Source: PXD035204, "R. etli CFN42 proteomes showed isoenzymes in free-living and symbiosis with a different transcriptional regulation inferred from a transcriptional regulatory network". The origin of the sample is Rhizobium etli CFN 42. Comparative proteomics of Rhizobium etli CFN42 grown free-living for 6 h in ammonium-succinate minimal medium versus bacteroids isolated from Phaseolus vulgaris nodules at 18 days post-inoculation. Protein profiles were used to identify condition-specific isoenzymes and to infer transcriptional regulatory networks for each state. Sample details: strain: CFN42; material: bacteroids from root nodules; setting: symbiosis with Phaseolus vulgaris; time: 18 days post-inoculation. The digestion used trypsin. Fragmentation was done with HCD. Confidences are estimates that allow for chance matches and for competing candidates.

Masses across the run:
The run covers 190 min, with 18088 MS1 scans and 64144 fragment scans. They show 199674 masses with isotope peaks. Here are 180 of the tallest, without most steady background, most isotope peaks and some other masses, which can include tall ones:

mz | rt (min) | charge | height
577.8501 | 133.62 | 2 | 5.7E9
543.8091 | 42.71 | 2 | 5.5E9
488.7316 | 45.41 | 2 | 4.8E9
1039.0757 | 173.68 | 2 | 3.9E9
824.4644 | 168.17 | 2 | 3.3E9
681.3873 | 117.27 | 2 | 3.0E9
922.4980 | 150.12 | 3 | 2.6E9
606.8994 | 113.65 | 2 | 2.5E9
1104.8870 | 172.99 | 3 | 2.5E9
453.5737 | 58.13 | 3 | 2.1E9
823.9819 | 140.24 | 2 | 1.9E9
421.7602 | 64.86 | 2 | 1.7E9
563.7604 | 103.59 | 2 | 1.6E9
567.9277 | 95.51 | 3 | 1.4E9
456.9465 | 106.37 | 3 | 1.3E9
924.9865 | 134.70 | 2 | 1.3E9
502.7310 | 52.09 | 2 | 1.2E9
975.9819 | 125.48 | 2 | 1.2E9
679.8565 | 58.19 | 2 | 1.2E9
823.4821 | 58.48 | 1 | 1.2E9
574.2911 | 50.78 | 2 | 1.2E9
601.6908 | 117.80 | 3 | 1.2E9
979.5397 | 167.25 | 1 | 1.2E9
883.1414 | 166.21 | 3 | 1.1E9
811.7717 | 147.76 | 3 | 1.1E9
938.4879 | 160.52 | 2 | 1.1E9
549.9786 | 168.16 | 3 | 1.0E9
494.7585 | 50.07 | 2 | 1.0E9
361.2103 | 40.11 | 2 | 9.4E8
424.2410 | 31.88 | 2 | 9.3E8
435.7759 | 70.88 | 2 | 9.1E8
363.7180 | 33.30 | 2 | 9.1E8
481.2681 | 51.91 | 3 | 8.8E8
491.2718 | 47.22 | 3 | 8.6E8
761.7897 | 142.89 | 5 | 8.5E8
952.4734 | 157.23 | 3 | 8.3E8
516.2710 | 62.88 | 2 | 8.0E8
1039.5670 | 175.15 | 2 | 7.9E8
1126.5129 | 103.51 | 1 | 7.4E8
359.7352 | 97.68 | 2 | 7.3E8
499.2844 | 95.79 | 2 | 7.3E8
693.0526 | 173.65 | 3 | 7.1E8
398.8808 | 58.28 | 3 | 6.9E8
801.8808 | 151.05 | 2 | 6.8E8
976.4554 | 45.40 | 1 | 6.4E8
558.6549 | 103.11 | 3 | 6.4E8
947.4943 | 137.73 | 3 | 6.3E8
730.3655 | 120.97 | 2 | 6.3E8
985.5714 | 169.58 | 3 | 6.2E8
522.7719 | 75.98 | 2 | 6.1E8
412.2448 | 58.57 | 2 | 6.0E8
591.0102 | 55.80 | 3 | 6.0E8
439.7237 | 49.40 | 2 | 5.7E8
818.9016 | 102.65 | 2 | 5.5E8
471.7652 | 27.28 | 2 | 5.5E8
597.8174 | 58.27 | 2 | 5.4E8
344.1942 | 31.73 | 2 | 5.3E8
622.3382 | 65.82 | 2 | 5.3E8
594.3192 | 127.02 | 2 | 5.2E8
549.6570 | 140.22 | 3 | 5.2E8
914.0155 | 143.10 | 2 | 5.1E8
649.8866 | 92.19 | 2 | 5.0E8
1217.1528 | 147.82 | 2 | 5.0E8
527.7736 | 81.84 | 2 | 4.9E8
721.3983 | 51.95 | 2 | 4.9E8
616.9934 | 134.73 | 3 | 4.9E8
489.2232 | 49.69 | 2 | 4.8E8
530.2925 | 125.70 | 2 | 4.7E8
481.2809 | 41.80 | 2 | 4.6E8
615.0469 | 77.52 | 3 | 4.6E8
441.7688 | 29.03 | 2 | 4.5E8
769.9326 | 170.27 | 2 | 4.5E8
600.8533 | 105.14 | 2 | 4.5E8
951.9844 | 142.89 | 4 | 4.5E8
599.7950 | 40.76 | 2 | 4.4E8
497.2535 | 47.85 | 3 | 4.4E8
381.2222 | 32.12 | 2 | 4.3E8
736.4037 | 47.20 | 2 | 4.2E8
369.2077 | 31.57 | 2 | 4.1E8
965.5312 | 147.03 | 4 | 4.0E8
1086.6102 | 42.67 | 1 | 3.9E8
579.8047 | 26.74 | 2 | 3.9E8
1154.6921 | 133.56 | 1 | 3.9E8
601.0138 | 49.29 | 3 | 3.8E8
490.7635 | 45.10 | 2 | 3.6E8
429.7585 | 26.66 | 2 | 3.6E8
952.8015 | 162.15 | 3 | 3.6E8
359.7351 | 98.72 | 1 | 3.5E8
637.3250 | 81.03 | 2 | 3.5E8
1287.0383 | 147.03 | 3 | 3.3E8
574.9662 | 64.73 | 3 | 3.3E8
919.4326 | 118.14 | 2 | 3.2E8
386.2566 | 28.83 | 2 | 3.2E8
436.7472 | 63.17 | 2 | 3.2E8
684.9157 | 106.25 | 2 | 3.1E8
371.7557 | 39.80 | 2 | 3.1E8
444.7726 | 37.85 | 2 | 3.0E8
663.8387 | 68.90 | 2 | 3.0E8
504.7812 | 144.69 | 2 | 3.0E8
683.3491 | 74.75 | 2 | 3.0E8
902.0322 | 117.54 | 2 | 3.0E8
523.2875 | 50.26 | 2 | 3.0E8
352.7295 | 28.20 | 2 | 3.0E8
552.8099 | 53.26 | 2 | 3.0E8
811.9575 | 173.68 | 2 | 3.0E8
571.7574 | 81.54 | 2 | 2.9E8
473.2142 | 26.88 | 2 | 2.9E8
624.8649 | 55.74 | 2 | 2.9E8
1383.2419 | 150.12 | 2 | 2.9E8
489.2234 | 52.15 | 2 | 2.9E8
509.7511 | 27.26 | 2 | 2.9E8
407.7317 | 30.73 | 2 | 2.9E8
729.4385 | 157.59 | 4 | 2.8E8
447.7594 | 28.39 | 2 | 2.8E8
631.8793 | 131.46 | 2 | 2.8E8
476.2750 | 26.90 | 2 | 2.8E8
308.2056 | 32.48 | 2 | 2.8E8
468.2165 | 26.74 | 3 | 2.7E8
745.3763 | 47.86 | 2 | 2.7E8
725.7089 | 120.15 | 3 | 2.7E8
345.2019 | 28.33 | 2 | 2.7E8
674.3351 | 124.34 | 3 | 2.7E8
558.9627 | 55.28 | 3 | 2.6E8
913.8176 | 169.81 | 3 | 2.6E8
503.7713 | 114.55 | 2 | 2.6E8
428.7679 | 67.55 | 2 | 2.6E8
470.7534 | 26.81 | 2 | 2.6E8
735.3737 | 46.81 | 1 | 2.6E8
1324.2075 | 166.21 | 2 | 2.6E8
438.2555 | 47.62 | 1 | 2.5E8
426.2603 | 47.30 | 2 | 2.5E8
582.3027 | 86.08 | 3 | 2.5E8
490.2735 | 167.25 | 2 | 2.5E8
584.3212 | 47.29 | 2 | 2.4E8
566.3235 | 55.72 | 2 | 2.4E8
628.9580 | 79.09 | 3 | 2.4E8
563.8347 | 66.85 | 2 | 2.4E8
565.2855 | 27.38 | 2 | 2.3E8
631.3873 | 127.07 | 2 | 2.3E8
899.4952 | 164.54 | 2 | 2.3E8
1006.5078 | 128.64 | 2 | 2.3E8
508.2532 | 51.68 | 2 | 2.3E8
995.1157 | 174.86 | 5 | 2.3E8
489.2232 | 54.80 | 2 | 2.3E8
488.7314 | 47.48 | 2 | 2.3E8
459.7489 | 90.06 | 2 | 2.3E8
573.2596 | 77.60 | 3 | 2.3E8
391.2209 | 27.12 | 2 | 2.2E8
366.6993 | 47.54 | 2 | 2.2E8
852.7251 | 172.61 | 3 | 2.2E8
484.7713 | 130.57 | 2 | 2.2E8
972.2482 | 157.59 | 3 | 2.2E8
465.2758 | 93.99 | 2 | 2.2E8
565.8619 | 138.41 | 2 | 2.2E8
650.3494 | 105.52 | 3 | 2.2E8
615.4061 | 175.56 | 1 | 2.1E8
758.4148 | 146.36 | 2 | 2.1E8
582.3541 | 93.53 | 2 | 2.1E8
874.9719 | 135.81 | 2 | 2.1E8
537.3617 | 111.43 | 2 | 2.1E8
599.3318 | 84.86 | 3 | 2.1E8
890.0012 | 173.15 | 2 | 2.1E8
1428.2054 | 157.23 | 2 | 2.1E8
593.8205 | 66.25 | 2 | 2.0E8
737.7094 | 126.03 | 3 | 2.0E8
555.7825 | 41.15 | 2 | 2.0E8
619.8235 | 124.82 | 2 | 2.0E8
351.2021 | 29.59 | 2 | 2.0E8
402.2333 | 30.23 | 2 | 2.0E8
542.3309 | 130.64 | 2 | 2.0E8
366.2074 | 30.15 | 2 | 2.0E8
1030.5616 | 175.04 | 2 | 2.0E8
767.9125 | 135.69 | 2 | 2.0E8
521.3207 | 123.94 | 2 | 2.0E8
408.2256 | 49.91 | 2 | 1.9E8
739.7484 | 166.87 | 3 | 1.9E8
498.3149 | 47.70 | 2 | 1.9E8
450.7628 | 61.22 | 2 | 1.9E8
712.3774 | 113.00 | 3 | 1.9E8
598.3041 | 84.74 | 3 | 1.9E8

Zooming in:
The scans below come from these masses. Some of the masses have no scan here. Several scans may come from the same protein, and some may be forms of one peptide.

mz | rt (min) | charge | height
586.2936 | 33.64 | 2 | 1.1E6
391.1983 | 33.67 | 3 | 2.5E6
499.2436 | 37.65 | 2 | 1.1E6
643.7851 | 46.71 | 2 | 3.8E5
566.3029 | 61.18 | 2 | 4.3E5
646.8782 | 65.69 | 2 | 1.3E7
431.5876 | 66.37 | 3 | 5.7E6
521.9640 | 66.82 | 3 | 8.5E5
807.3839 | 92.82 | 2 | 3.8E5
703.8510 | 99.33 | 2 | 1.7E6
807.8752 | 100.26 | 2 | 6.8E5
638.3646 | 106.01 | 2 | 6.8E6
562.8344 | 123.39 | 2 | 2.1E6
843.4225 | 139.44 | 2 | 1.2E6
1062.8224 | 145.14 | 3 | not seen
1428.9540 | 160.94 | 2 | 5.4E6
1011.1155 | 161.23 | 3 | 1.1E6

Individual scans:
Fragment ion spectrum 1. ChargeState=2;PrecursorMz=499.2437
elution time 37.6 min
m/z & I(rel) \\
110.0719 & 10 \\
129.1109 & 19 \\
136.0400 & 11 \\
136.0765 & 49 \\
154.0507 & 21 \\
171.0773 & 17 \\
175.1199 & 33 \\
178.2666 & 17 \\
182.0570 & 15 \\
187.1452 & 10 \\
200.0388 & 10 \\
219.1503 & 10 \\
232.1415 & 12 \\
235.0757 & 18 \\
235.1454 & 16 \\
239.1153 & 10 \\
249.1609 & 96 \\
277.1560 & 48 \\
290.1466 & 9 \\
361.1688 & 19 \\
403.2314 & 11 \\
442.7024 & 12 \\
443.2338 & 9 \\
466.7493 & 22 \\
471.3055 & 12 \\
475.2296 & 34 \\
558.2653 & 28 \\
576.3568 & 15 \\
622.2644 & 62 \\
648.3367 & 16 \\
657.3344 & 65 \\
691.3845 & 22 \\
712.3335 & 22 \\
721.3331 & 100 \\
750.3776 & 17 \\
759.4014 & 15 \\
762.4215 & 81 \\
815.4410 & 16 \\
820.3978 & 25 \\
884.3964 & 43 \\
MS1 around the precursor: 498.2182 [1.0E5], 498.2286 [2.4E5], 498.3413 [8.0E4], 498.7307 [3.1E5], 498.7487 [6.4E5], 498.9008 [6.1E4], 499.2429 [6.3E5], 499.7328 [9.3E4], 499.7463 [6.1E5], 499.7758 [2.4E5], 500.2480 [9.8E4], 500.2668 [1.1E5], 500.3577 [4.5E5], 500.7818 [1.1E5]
What each peak is:
175.1199	y1
232.1415	y2
475.2296	y4
622.2644	y5
721.3331	y6
361.1688	y6 2+
884.3964	y7
442.7024	y7 2+
277.1560	b2
558.2653	y5-CH4SO
657.3344	y6-CH4SO
820.3978	y7-CH4SO
249.1609	a2
136.0765	imm(Y)
Proposed sequence: IYVM(+15.99)NEGR, 99%
Source protein: Xylose ABC transporter, ATP-binding protein (gguA, Q2K5F6)

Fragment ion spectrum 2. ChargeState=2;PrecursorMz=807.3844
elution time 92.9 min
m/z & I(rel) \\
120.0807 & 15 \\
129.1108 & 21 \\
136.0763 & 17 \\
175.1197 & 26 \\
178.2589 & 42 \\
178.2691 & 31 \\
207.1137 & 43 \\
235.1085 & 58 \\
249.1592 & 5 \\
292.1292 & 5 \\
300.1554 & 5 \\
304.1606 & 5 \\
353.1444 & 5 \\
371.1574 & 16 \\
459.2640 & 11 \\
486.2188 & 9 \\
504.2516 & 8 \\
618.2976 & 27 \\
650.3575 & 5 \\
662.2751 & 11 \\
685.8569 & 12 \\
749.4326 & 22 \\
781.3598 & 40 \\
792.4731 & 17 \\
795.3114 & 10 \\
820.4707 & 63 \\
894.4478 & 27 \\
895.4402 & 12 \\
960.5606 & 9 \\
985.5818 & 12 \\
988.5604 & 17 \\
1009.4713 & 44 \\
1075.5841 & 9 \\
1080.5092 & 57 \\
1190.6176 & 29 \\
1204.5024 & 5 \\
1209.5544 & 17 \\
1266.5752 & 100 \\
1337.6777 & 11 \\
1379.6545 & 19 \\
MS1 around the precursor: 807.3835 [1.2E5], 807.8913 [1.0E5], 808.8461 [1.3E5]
What each peak is:
175.1197	y1
504.2516	y5
618.2976	y6
781.3598	y7
894.4478	y8
1009.4713	y9
1080.5092	y10
1209.5544	y11
1266.5752	y12
1379.6545	y13
235.1085	b2
207.1137	a2
300.1554	internal IGE
136.0763	imm(Y)
Proposed sequence: AYIGEADLYNSNGAR, 99%
Source protein: Hypothetical conserved protein (RHE_PE00394, Q2K135)

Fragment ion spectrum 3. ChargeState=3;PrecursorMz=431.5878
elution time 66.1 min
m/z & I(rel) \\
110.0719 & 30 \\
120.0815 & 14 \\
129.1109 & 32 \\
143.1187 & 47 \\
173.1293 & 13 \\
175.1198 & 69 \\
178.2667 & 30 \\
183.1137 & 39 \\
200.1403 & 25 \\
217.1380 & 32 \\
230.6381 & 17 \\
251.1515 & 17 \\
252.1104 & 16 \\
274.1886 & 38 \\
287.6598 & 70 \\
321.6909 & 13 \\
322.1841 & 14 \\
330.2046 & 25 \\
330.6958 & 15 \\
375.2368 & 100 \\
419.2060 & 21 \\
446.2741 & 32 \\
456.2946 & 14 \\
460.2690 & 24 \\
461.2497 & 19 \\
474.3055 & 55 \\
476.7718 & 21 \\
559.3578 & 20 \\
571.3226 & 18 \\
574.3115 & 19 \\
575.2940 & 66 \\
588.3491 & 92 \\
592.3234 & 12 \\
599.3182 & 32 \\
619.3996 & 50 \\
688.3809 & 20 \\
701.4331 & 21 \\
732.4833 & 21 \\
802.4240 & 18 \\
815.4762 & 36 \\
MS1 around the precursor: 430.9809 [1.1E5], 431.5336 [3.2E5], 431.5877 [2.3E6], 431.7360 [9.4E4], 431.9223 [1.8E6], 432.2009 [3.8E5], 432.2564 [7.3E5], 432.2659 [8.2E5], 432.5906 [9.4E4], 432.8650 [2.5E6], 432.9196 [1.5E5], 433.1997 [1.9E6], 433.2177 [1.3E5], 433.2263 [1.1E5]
What each peak is:
175.1198	y1
274.1886	y2
375.2368	y3
474.3055	y4
588.3491	y5
701.4331	y6
815.4762	y7
476.7718	y8 2+
592.3234	b5
456.2946	y4-H2O
571.3226	y5-NH3
460.2690	b4-H2O
461.2497	b4-NH3
230.6381	b4-H2O 2+
574.3115	b5-H2O
575.2940	b5-NH3
287.6598	b5-H2O 2+
688.3809	b6-NH3
802.4240	b7-NH3
200.1403	a2
251.1515	internal LH
252.1104	internal HN
110.0719	imm(H)
Proposed sequence: QVLHNINVTVR, 99%
Source protein: Xylose ABC transporter, ATP-binding protein (gguA, Q2K5F6)

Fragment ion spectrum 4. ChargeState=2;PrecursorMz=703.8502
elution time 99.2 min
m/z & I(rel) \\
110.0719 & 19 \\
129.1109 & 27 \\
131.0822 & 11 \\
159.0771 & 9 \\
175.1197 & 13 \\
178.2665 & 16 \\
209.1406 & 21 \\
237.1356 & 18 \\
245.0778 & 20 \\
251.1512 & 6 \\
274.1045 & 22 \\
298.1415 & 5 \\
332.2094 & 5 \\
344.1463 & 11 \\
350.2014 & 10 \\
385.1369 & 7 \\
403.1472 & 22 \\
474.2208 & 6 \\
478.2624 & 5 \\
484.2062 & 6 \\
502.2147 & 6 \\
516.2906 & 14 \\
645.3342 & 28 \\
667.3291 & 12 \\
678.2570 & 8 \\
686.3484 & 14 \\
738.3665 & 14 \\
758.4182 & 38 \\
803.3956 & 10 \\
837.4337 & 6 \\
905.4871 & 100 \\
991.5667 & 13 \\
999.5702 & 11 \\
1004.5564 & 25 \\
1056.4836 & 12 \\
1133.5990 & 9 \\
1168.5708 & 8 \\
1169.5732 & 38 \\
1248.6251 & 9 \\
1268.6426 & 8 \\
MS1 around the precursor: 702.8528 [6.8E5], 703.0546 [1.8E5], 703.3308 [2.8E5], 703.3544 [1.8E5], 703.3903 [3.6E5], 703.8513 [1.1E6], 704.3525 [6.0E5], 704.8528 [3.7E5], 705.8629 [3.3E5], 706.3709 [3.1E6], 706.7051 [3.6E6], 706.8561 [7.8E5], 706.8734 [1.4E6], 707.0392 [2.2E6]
What each peak is:
175.1197	y1
516.2906	y4
645.3342	y5
758.4182	y6
905.4871	y7
1004.5564	y8
1133.5990	y9
1248.6251	y10
159.0771	b2
274.1045	b3
403.1472	b4
502.2147	b5
385.1369	b4-H2O
484.2062	b5-H2O
131.0822	a2
474.2208	a5
245.0778	internal DE
344.1463	internal DEV
Proposed sequence: SADEVFLEQNVR, 99%
Source protein: Hypothetical conserved protein (RHE_CH03083, Q2K5N7)

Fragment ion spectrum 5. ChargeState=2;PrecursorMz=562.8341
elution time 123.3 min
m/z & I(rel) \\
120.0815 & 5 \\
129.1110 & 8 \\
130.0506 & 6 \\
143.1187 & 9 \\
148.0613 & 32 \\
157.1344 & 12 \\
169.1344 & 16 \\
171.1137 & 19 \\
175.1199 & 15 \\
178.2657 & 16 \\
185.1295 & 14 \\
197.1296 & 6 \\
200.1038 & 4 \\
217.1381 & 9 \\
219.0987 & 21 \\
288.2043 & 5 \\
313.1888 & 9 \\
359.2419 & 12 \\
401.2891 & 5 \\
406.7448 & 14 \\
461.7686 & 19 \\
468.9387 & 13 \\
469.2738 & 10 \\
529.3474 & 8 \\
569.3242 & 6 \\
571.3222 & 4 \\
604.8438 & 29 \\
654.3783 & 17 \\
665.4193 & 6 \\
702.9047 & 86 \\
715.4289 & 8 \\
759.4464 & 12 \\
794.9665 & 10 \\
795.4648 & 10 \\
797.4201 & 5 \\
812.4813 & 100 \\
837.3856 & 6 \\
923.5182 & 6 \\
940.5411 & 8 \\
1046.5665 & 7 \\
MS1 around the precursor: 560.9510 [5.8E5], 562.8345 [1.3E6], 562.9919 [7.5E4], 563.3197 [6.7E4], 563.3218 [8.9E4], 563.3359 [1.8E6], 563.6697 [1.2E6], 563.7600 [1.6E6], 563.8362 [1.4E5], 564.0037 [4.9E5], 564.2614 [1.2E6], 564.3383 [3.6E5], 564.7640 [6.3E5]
What each peak is:
175.1199	y1
288.2043	y2
401.2891	y3
529.3474	y4
715.4289	y5
812.4813	y6
406.7448	y6 2+
940.5411	y7
185.1295	b2
313.1888	b3
923.5182	y7-NH3
157.1344	a2
Proposed sequence: LAQPWQIIR, 99%
Source protein: Hypothetical conserved protein (RHE_PE00394, Q2K135)

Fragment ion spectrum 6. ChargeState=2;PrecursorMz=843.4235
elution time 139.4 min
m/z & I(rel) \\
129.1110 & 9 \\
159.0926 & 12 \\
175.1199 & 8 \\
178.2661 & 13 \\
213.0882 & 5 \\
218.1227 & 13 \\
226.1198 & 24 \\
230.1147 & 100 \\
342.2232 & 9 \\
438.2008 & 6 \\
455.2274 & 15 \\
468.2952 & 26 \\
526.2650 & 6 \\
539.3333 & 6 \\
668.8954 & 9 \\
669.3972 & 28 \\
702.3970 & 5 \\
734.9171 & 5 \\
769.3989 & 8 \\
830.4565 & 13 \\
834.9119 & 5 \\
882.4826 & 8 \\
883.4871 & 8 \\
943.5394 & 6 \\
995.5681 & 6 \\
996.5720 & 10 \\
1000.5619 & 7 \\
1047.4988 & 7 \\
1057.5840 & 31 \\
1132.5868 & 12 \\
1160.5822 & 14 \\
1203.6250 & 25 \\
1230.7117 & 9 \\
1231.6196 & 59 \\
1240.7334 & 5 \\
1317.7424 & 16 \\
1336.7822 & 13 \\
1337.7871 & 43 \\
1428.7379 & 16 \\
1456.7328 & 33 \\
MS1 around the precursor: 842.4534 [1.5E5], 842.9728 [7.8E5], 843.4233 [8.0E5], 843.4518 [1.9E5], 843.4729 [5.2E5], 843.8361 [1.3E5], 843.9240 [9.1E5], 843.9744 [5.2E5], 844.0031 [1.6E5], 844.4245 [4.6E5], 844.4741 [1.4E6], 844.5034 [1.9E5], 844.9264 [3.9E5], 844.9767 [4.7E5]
What each peak is:
230.1147	y2
455.2274	y4
526.2650	y5
1047.4988	b9
1160.5822	b10
1231.6196	b11
1456.7328	b13
213.0882	y2-NH3
438.2008	y4-NH3
1132.5868	a10
1203.6250	a11
1428.7379	a13
834.9119	precursor-NH3 2+
Proposed sequence: RPEIEGFMSIAPQPN, 85%
Source protein: Alpha/beta hydrolase protein (RHE_CH02255, Q2K801)

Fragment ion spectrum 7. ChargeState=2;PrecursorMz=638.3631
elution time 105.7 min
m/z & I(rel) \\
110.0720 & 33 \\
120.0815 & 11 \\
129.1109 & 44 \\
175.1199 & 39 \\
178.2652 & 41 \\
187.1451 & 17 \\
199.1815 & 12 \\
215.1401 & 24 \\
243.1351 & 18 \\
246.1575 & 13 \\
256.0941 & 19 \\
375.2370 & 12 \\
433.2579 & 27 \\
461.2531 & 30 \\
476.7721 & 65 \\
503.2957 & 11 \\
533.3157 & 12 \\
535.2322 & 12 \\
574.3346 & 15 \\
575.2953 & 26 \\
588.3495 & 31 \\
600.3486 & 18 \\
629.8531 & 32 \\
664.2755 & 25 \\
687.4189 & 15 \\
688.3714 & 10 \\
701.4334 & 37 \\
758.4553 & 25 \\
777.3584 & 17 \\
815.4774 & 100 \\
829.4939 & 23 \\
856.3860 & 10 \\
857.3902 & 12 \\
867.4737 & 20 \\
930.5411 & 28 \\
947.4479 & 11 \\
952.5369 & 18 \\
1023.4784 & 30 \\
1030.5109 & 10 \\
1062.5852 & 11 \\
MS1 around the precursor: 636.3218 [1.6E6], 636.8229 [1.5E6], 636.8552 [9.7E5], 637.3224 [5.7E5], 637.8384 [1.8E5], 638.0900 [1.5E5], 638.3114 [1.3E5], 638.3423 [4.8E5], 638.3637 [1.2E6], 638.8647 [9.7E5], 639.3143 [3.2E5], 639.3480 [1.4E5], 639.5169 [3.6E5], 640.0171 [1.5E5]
Relative to scan 3, this peptide measures about 17.03 Da lighter. The peaks in common include scan 3's y1, y3, y5, y6, y7 and y8 2+. Moved by the same mass: that scan's b5 to 575.2953.
What each peak is:
175.1199	y1
375.2370	y3
588.3495	y5
701.4334	y6
815.4774	y7
952.5369	y8
476.7721	y8 2+
533.3157	y9 2+
461.2531	b4
575.2953	b5
574.3346	y10-NH3 2+
433.2579	a4
629.8531	precursor-NH3 2+
110.0720	imm(H)
Proposed sequence: (-17.03)-QVLHNINVTVR, 99%
Source protein: Xylose ABC transporter, ATP-binding protein (gguA, Q2K5F6)

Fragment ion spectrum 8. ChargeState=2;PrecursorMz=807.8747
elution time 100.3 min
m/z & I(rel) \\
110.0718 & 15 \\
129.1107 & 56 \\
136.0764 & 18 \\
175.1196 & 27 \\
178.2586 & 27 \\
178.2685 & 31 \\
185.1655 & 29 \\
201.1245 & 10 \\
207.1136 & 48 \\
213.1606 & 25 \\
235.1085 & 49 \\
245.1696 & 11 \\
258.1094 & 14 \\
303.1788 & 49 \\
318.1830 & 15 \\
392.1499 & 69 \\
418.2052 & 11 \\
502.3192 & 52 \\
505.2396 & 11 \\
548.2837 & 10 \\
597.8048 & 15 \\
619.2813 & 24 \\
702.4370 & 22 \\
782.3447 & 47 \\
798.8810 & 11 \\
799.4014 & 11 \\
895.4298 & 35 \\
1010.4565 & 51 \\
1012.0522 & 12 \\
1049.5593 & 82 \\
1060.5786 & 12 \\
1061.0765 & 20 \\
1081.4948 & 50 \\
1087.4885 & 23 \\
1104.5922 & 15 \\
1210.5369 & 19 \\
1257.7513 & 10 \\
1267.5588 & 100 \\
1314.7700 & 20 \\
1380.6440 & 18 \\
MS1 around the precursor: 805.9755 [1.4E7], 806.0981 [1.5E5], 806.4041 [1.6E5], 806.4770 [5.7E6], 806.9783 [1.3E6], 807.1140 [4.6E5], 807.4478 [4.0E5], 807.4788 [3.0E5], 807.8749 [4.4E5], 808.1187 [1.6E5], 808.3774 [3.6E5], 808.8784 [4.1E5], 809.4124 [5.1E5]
Compared with scan 2, the neutral mass is about 0.98 Da heavier. The peaks in common include scan 2's b2 and y1. Shifted by that mass: that scan's y5 to 505.2396, y6 to 619.2813, y7 to 782.3447, y8 to 895.4298, y9 to 1010.4565.
What each peak is:
175.1196	y1
303.1788	y3
418.2052	y4
505.2396	y5
619.2813	y6
782.3447	y7
895.4298	y8
1010.4565	y9
1081.4948	y10
1210.5369	y11
1267.5588	y12
1380.6440	y13
235.1085	b2
207.1136	a2
258.1094	internal GEA
136.0764	imm(Y)
Proposed sequence: AYIGEADLYNSN(+0.98)GAR, 99%
Source protein: Hypothetical conserved protein (RHE_PE00394, Q2K135)

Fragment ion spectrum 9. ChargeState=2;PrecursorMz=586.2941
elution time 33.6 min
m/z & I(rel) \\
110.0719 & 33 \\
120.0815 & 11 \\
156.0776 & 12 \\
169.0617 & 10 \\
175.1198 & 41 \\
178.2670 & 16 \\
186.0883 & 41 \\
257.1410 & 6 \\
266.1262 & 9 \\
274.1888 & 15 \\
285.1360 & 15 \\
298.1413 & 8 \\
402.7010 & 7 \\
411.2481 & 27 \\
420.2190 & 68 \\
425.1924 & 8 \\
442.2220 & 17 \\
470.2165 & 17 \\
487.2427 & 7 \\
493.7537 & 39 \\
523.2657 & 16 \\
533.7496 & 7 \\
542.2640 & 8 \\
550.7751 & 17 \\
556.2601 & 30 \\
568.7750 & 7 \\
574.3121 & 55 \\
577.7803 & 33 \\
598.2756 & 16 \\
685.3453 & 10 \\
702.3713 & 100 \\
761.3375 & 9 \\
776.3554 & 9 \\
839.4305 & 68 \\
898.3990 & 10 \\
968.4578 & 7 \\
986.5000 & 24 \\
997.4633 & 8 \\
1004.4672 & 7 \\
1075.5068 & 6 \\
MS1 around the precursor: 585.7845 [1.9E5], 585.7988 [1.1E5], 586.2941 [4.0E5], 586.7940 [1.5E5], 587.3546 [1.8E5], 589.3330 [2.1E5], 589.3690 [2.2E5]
What each peak is:
175.1198	y1
274.1888	y2
411.2481	y3
574.3121	y4
702.3713	y5
839.4305	y6
420.2190	y6 2+
986.5000	y7
493.7537	y7 2+
550.7751	y8 2+
186.0883	b2
470.2165	b4
598.2756	b5
761.3375	b6
898.3990	b7
997.4633	b8
685.3453	y5-NH3
542.2640	y8-NH3 2+
169.0617	b2-NH3
442.2220	a4
577.7803	precursor-NH3 2+
257.1410	internal FH-CO
266.1262	internal HQ
285.1360	internal FH
110.0719	imm(H)
120.0815	imm(F)
Proposed sequence: ANFHQYHVR, 99%
Source protein: Hypothetical conserved protein (RHE_PE00394, Q2K135)

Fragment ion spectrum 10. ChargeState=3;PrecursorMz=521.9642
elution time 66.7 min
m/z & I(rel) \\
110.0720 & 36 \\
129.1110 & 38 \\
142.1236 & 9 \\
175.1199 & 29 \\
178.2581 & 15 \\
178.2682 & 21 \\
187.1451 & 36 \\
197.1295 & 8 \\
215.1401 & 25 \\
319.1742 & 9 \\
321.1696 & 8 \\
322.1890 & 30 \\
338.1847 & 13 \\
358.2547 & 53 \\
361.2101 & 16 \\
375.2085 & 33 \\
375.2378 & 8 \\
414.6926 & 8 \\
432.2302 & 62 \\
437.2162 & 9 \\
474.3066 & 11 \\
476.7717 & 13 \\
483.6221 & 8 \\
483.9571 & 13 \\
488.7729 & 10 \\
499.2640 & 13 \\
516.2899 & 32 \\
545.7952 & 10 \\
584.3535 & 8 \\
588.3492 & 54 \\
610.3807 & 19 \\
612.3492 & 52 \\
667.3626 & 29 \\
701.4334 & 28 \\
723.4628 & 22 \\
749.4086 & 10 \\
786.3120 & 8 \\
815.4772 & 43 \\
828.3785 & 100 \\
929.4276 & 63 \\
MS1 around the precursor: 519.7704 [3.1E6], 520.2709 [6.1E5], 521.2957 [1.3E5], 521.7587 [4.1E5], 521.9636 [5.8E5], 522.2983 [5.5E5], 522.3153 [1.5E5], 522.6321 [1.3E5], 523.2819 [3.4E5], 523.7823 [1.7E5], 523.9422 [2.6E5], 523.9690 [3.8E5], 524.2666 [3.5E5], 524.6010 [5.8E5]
Relative to scan 3, this peptide measures about 271.13 Da heavier. The peaks in common include that scan's y1, y3, y4, y5, y6, y7 and y8 2+.
What each peak is:
175.1199	y1
375.2378	y3
474.3066	y4
588.3492	y5
701.4334	y6
815.4772	y7
476.7717	y8 2+
483.6221	y12 3+
499.2640	b4
612.3492	b5
749.4086	b6
375.2085	b6 2+
432.2302	b7 2+
488.7729	b8 2+
545.7952	b9 2+
584.3535	a5
516.2899	precursor-NH3 3+
110.0720	imm(H)
483.9571	y12 3+ iso1
Proposed sequence: DRQVLHNINVTVR, 99%
Source protein: Xylose ABC transporter, ATP-binding protein (gguA, Q2K5F6)

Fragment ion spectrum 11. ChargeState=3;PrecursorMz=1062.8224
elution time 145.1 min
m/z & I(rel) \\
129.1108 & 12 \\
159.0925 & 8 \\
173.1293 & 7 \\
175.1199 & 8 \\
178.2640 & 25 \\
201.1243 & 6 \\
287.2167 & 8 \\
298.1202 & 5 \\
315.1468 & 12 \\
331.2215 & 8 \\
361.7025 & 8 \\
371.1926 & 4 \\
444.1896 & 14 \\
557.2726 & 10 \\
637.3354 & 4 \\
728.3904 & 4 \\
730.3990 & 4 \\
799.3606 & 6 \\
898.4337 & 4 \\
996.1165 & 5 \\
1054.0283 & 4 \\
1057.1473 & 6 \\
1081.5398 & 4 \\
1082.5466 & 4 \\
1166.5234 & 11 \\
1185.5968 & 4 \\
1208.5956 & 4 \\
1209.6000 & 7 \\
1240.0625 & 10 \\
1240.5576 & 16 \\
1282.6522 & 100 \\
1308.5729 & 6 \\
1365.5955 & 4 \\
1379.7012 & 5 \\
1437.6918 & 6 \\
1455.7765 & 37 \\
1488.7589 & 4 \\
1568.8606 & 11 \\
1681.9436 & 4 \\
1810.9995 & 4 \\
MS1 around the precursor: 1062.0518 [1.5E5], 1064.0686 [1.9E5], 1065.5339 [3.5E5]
What each peak is:
175.1199	y1
331.2215	y2
361.7025	y5 2+
1166.5234	y19 2+
1240.0625	y20 2+
996.1165	y25 3+
201.1243	b2
173.1293	a2
1057.1473	precursor-NH3 3+
1240.5576	y20 2+ iso1
Proposed sequence: TVANANHFFNGQVETLMGEC(+57.02)EDYLDRR, 90%
Source protein: Alpha/beta hydrolase protein (RHE_CH02255, Q2K801)

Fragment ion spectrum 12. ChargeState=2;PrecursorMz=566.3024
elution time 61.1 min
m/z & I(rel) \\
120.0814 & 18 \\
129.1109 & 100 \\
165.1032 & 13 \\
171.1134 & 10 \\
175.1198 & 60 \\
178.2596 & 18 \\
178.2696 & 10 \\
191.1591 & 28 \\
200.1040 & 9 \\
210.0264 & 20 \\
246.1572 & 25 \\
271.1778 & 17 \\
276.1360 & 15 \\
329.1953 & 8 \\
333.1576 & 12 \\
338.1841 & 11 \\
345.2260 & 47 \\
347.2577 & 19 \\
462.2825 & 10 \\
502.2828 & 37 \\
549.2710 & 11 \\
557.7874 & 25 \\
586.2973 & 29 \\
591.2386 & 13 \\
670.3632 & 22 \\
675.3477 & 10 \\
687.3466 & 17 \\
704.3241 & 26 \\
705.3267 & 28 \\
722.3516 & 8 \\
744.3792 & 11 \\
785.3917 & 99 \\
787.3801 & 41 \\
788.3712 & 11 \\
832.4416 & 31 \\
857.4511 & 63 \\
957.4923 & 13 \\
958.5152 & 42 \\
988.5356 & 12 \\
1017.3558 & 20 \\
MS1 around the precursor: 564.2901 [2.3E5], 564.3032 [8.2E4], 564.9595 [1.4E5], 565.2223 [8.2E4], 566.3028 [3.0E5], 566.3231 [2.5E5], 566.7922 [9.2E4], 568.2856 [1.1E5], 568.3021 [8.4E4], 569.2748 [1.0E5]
What each peak is:
175.1198	y1
345.2260	y3
787.3801	b6
957.4923	b8
271.1778	y2-NH3
129.1109	a1
557.7874	precursor-NH3 2+
Proposed sequence: RIEC(+57.02)LDGLR, 90%
Source protein: Probable acyltransferase protein (RHE_CH00500, Q2KCW5)
Likely interfering peptide: FQGLTPEGQR, 2+, precursor 566.79. Ions: b2 276.1360, b3 333.1576, y5 586.2973, y6 687.3466, y8 857.4511

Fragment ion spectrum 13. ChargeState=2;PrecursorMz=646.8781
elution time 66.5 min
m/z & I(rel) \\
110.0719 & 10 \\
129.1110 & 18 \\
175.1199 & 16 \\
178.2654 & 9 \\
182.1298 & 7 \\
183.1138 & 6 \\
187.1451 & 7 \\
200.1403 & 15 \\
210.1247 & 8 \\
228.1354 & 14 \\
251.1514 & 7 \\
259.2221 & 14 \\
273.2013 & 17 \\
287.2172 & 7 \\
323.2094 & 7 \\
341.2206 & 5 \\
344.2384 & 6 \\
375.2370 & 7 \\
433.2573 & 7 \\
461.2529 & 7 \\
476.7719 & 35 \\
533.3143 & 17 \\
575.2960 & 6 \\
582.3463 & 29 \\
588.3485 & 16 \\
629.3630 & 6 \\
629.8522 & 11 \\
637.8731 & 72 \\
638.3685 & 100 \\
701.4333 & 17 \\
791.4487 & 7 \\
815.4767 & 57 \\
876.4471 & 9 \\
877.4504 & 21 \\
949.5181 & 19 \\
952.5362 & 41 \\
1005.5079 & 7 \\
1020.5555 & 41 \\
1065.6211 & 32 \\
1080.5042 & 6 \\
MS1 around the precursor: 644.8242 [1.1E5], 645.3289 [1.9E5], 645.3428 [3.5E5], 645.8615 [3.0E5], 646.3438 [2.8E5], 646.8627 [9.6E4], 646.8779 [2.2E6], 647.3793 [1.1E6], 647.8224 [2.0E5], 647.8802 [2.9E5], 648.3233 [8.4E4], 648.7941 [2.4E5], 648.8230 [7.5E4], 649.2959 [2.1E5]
The same neutral mass as scan 3, in a different charge state and at about the same time. The peaks in common include that scan's y1, y3, y5, y6, y7 and y8 2+.
What each peak is:
175.1199	y1
375.2370	y3
588.3485	y5
701.4333	y6
815.4767	y7
952.5362	y8
476.7719	y8 2+
1065.6211	y9
533.3143	y9 2+
228.1354	b2
341.2206	b3
210.1247	b2-H2O
323.2094	b3-H2O
461.2529	b4-NH3
575.2960	b5-NH3
200.1403	a2
637.8731	precursor-H2O 2+
638.3685	precursor-NH3 2+
251.1514	internal LH
110.0719	imm(H)
Proposed sequence: QVLHNINVTVR, 99%
Source protein: Xylose ABC transporter, ATP-binding protein (gguA, Q2K5F6)

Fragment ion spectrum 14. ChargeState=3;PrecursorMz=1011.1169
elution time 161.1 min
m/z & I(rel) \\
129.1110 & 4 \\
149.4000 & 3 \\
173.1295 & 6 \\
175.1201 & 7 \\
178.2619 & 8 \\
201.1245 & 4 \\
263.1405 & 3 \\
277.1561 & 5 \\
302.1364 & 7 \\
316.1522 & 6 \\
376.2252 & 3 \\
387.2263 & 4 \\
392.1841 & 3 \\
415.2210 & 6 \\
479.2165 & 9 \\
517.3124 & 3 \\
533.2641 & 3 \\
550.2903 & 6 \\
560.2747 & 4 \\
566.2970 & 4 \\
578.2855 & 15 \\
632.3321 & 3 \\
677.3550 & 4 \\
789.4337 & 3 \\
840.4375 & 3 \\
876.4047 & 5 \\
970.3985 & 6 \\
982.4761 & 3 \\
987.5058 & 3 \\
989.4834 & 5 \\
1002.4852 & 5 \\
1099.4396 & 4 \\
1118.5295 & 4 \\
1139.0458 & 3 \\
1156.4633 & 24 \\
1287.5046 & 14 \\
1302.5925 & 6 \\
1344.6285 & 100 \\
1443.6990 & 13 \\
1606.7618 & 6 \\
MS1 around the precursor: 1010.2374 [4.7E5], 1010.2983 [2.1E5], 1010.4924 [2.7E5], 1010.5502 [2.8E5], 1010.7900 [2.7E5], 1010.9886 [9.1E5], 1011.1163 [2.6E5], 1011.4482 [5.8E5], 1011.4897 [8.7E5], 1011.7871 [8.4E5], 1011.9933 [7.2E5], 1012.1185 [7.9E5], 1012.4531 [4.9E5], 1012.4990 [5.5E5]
What each peak is:
175.1201	y1
566.2970	y4
970.3985	y7
1099.4396	y8
1156.4633	y9
1287.5046	y10
201.1245	b2
1002.4852	b9
1302.5925	b12
173.1295	a2
392.1841	internal DYL
Proposed sequence: TVANANHFFN(+0.98)GQVETLMGEC(+57.02)EDYLDR, 70%; TVANANHFFNGQ(+0.98)VETLMGEC(+57.02)EDYLDR, 15%
Source protein: Alpha/beta hydrolase protein (RHE_CH02255, Q2K801)

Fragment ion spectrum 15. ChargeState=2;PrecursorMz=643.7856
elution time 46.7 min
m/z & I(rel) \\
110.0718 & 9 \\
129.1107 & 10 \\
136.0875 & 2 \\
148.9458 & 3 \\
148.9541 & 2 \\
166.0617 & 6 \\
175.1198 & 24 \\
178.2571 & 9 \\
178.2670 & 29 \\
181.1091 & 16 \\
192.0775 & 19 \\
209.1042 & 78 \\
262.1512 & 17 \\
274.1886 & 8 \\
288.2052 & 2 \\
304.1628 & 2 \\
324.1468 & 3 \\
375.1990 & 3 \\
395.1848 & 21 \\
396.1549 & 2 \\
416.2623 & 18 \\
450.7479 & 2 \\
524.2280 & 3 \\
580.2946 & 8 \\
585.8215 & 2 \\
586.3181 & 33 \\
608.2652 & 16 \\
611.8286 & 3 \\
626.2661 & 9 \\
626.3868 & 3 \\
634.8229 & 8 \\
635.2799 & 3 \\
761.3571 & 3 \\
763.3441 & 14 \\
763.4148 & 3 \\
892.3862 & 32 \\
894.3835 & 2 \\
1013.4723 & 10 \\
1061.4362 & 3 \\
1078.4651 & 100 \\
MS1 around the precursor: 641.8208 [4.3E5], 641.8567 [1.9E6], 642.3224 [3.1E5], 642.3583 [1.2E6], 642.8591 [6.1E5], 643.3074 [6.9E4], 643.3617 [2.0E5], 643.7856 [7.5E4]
What each peak is:
175.1198	y1
304.1628	y2
375.1990	y3
635.2799	y5
763.3441	y6
892.3862	y7
1078.4651	y8
608.2652	y9 2+
209.1042	b2
395.1848	b3
524.2280	b4
1061.4362	y8-NH3
181.1091	a2
324.1468	internal HW
110.0718	imm(H)
Proposed sequence: AHWEQMEAER, 99%
Source protein: Hypothetical conserved protein (RHE_CH03083, Q2K5N7)

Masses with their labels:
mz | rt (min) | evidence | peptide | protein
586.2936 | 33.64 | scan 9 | ANFHQYHVR | Hypothetical conserved protein (Q2K135)
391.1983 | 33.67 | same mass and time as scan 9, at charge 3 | ANFHQYHVR | Hypothetical conserved protein (Q2K135)
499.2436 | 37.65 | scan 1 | IYVM(+15.99)NEGR | gguA
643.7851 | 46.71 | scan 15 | AHWEQMEAER | Hypothetical conserved protein (Q2K5N7)
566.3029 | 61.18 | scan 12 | RIEC(+57.02)LDGLR | Probable acyltransferase protein (Q2KCW5)
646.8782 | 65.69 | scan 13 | QVLHNINVTVR | gguA
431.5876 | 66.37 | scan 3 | QVLHNINVTVR | gguA
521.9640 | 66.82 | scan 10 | DRQVLHNINVTVR | gguA
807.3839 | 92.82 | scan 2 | AYIGEADLYNSNGAR | Hypothetical conserved protein (Q2K135)
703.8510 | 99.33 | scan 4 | SADEVFLEQNVR | Hypothetical conserved protein (Q2K5N7)
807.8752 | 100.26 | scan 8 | AYIGEADLYNSN(+0.98)GAR | Hypothetical conserved protein (Q2K135)
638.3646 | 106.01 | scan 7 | (-17.03)-QVLHNINVTVR | gguA
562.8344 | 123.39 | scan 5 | LAQPWQIIR | Hypothetical conserved protein (Q2K135)
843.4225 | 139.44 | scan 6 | RPEIEGFMSIAPQPN | Alpha/beta hydrolase protein (Q2K801)
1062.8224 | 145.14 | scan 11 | TVANANHFFNGQVETLMGEC(+57.02)EDYLDRR | Alpha/beta hydrolase protein (Q2K801)
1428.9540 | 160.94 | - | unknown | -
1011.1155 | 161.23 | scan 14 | TVANANHFFN(+0.98)GQVETLMGEC(+57.02)EDYLDR (site uncertain) | Alpha/beta hydrolase protein (Q2K801)

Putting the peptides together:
- Scans 1, 3, 7, 10 and 13: 3 peptides of Xylose ABC transporter, ATP-binding protein (gguA, Q2K5F6). These scans cover residues 269-281 and 471-478 of its 505 residues.
- Scans 2, 5, 8 and 9: 3 peptides of Hypothetical conserved protein (RHE_PE00394, Q2K135). These scans cover residues 38-61 and 65-73 of its 136 residues.
- Scans 4 and 15: 2 peptides of Hypothetical conserved protein (RHE_CH03083, Q2K5N7). These scans cover residues 42-53 and 198-207 of its 357 residues.
- Scans 6, 11 and 14: 3 peptides of Alpha/beta hydrolase protein (RHE_CH02255, Q2K801). These scans cover residues 121-135 and 184-210 of its 225 residues.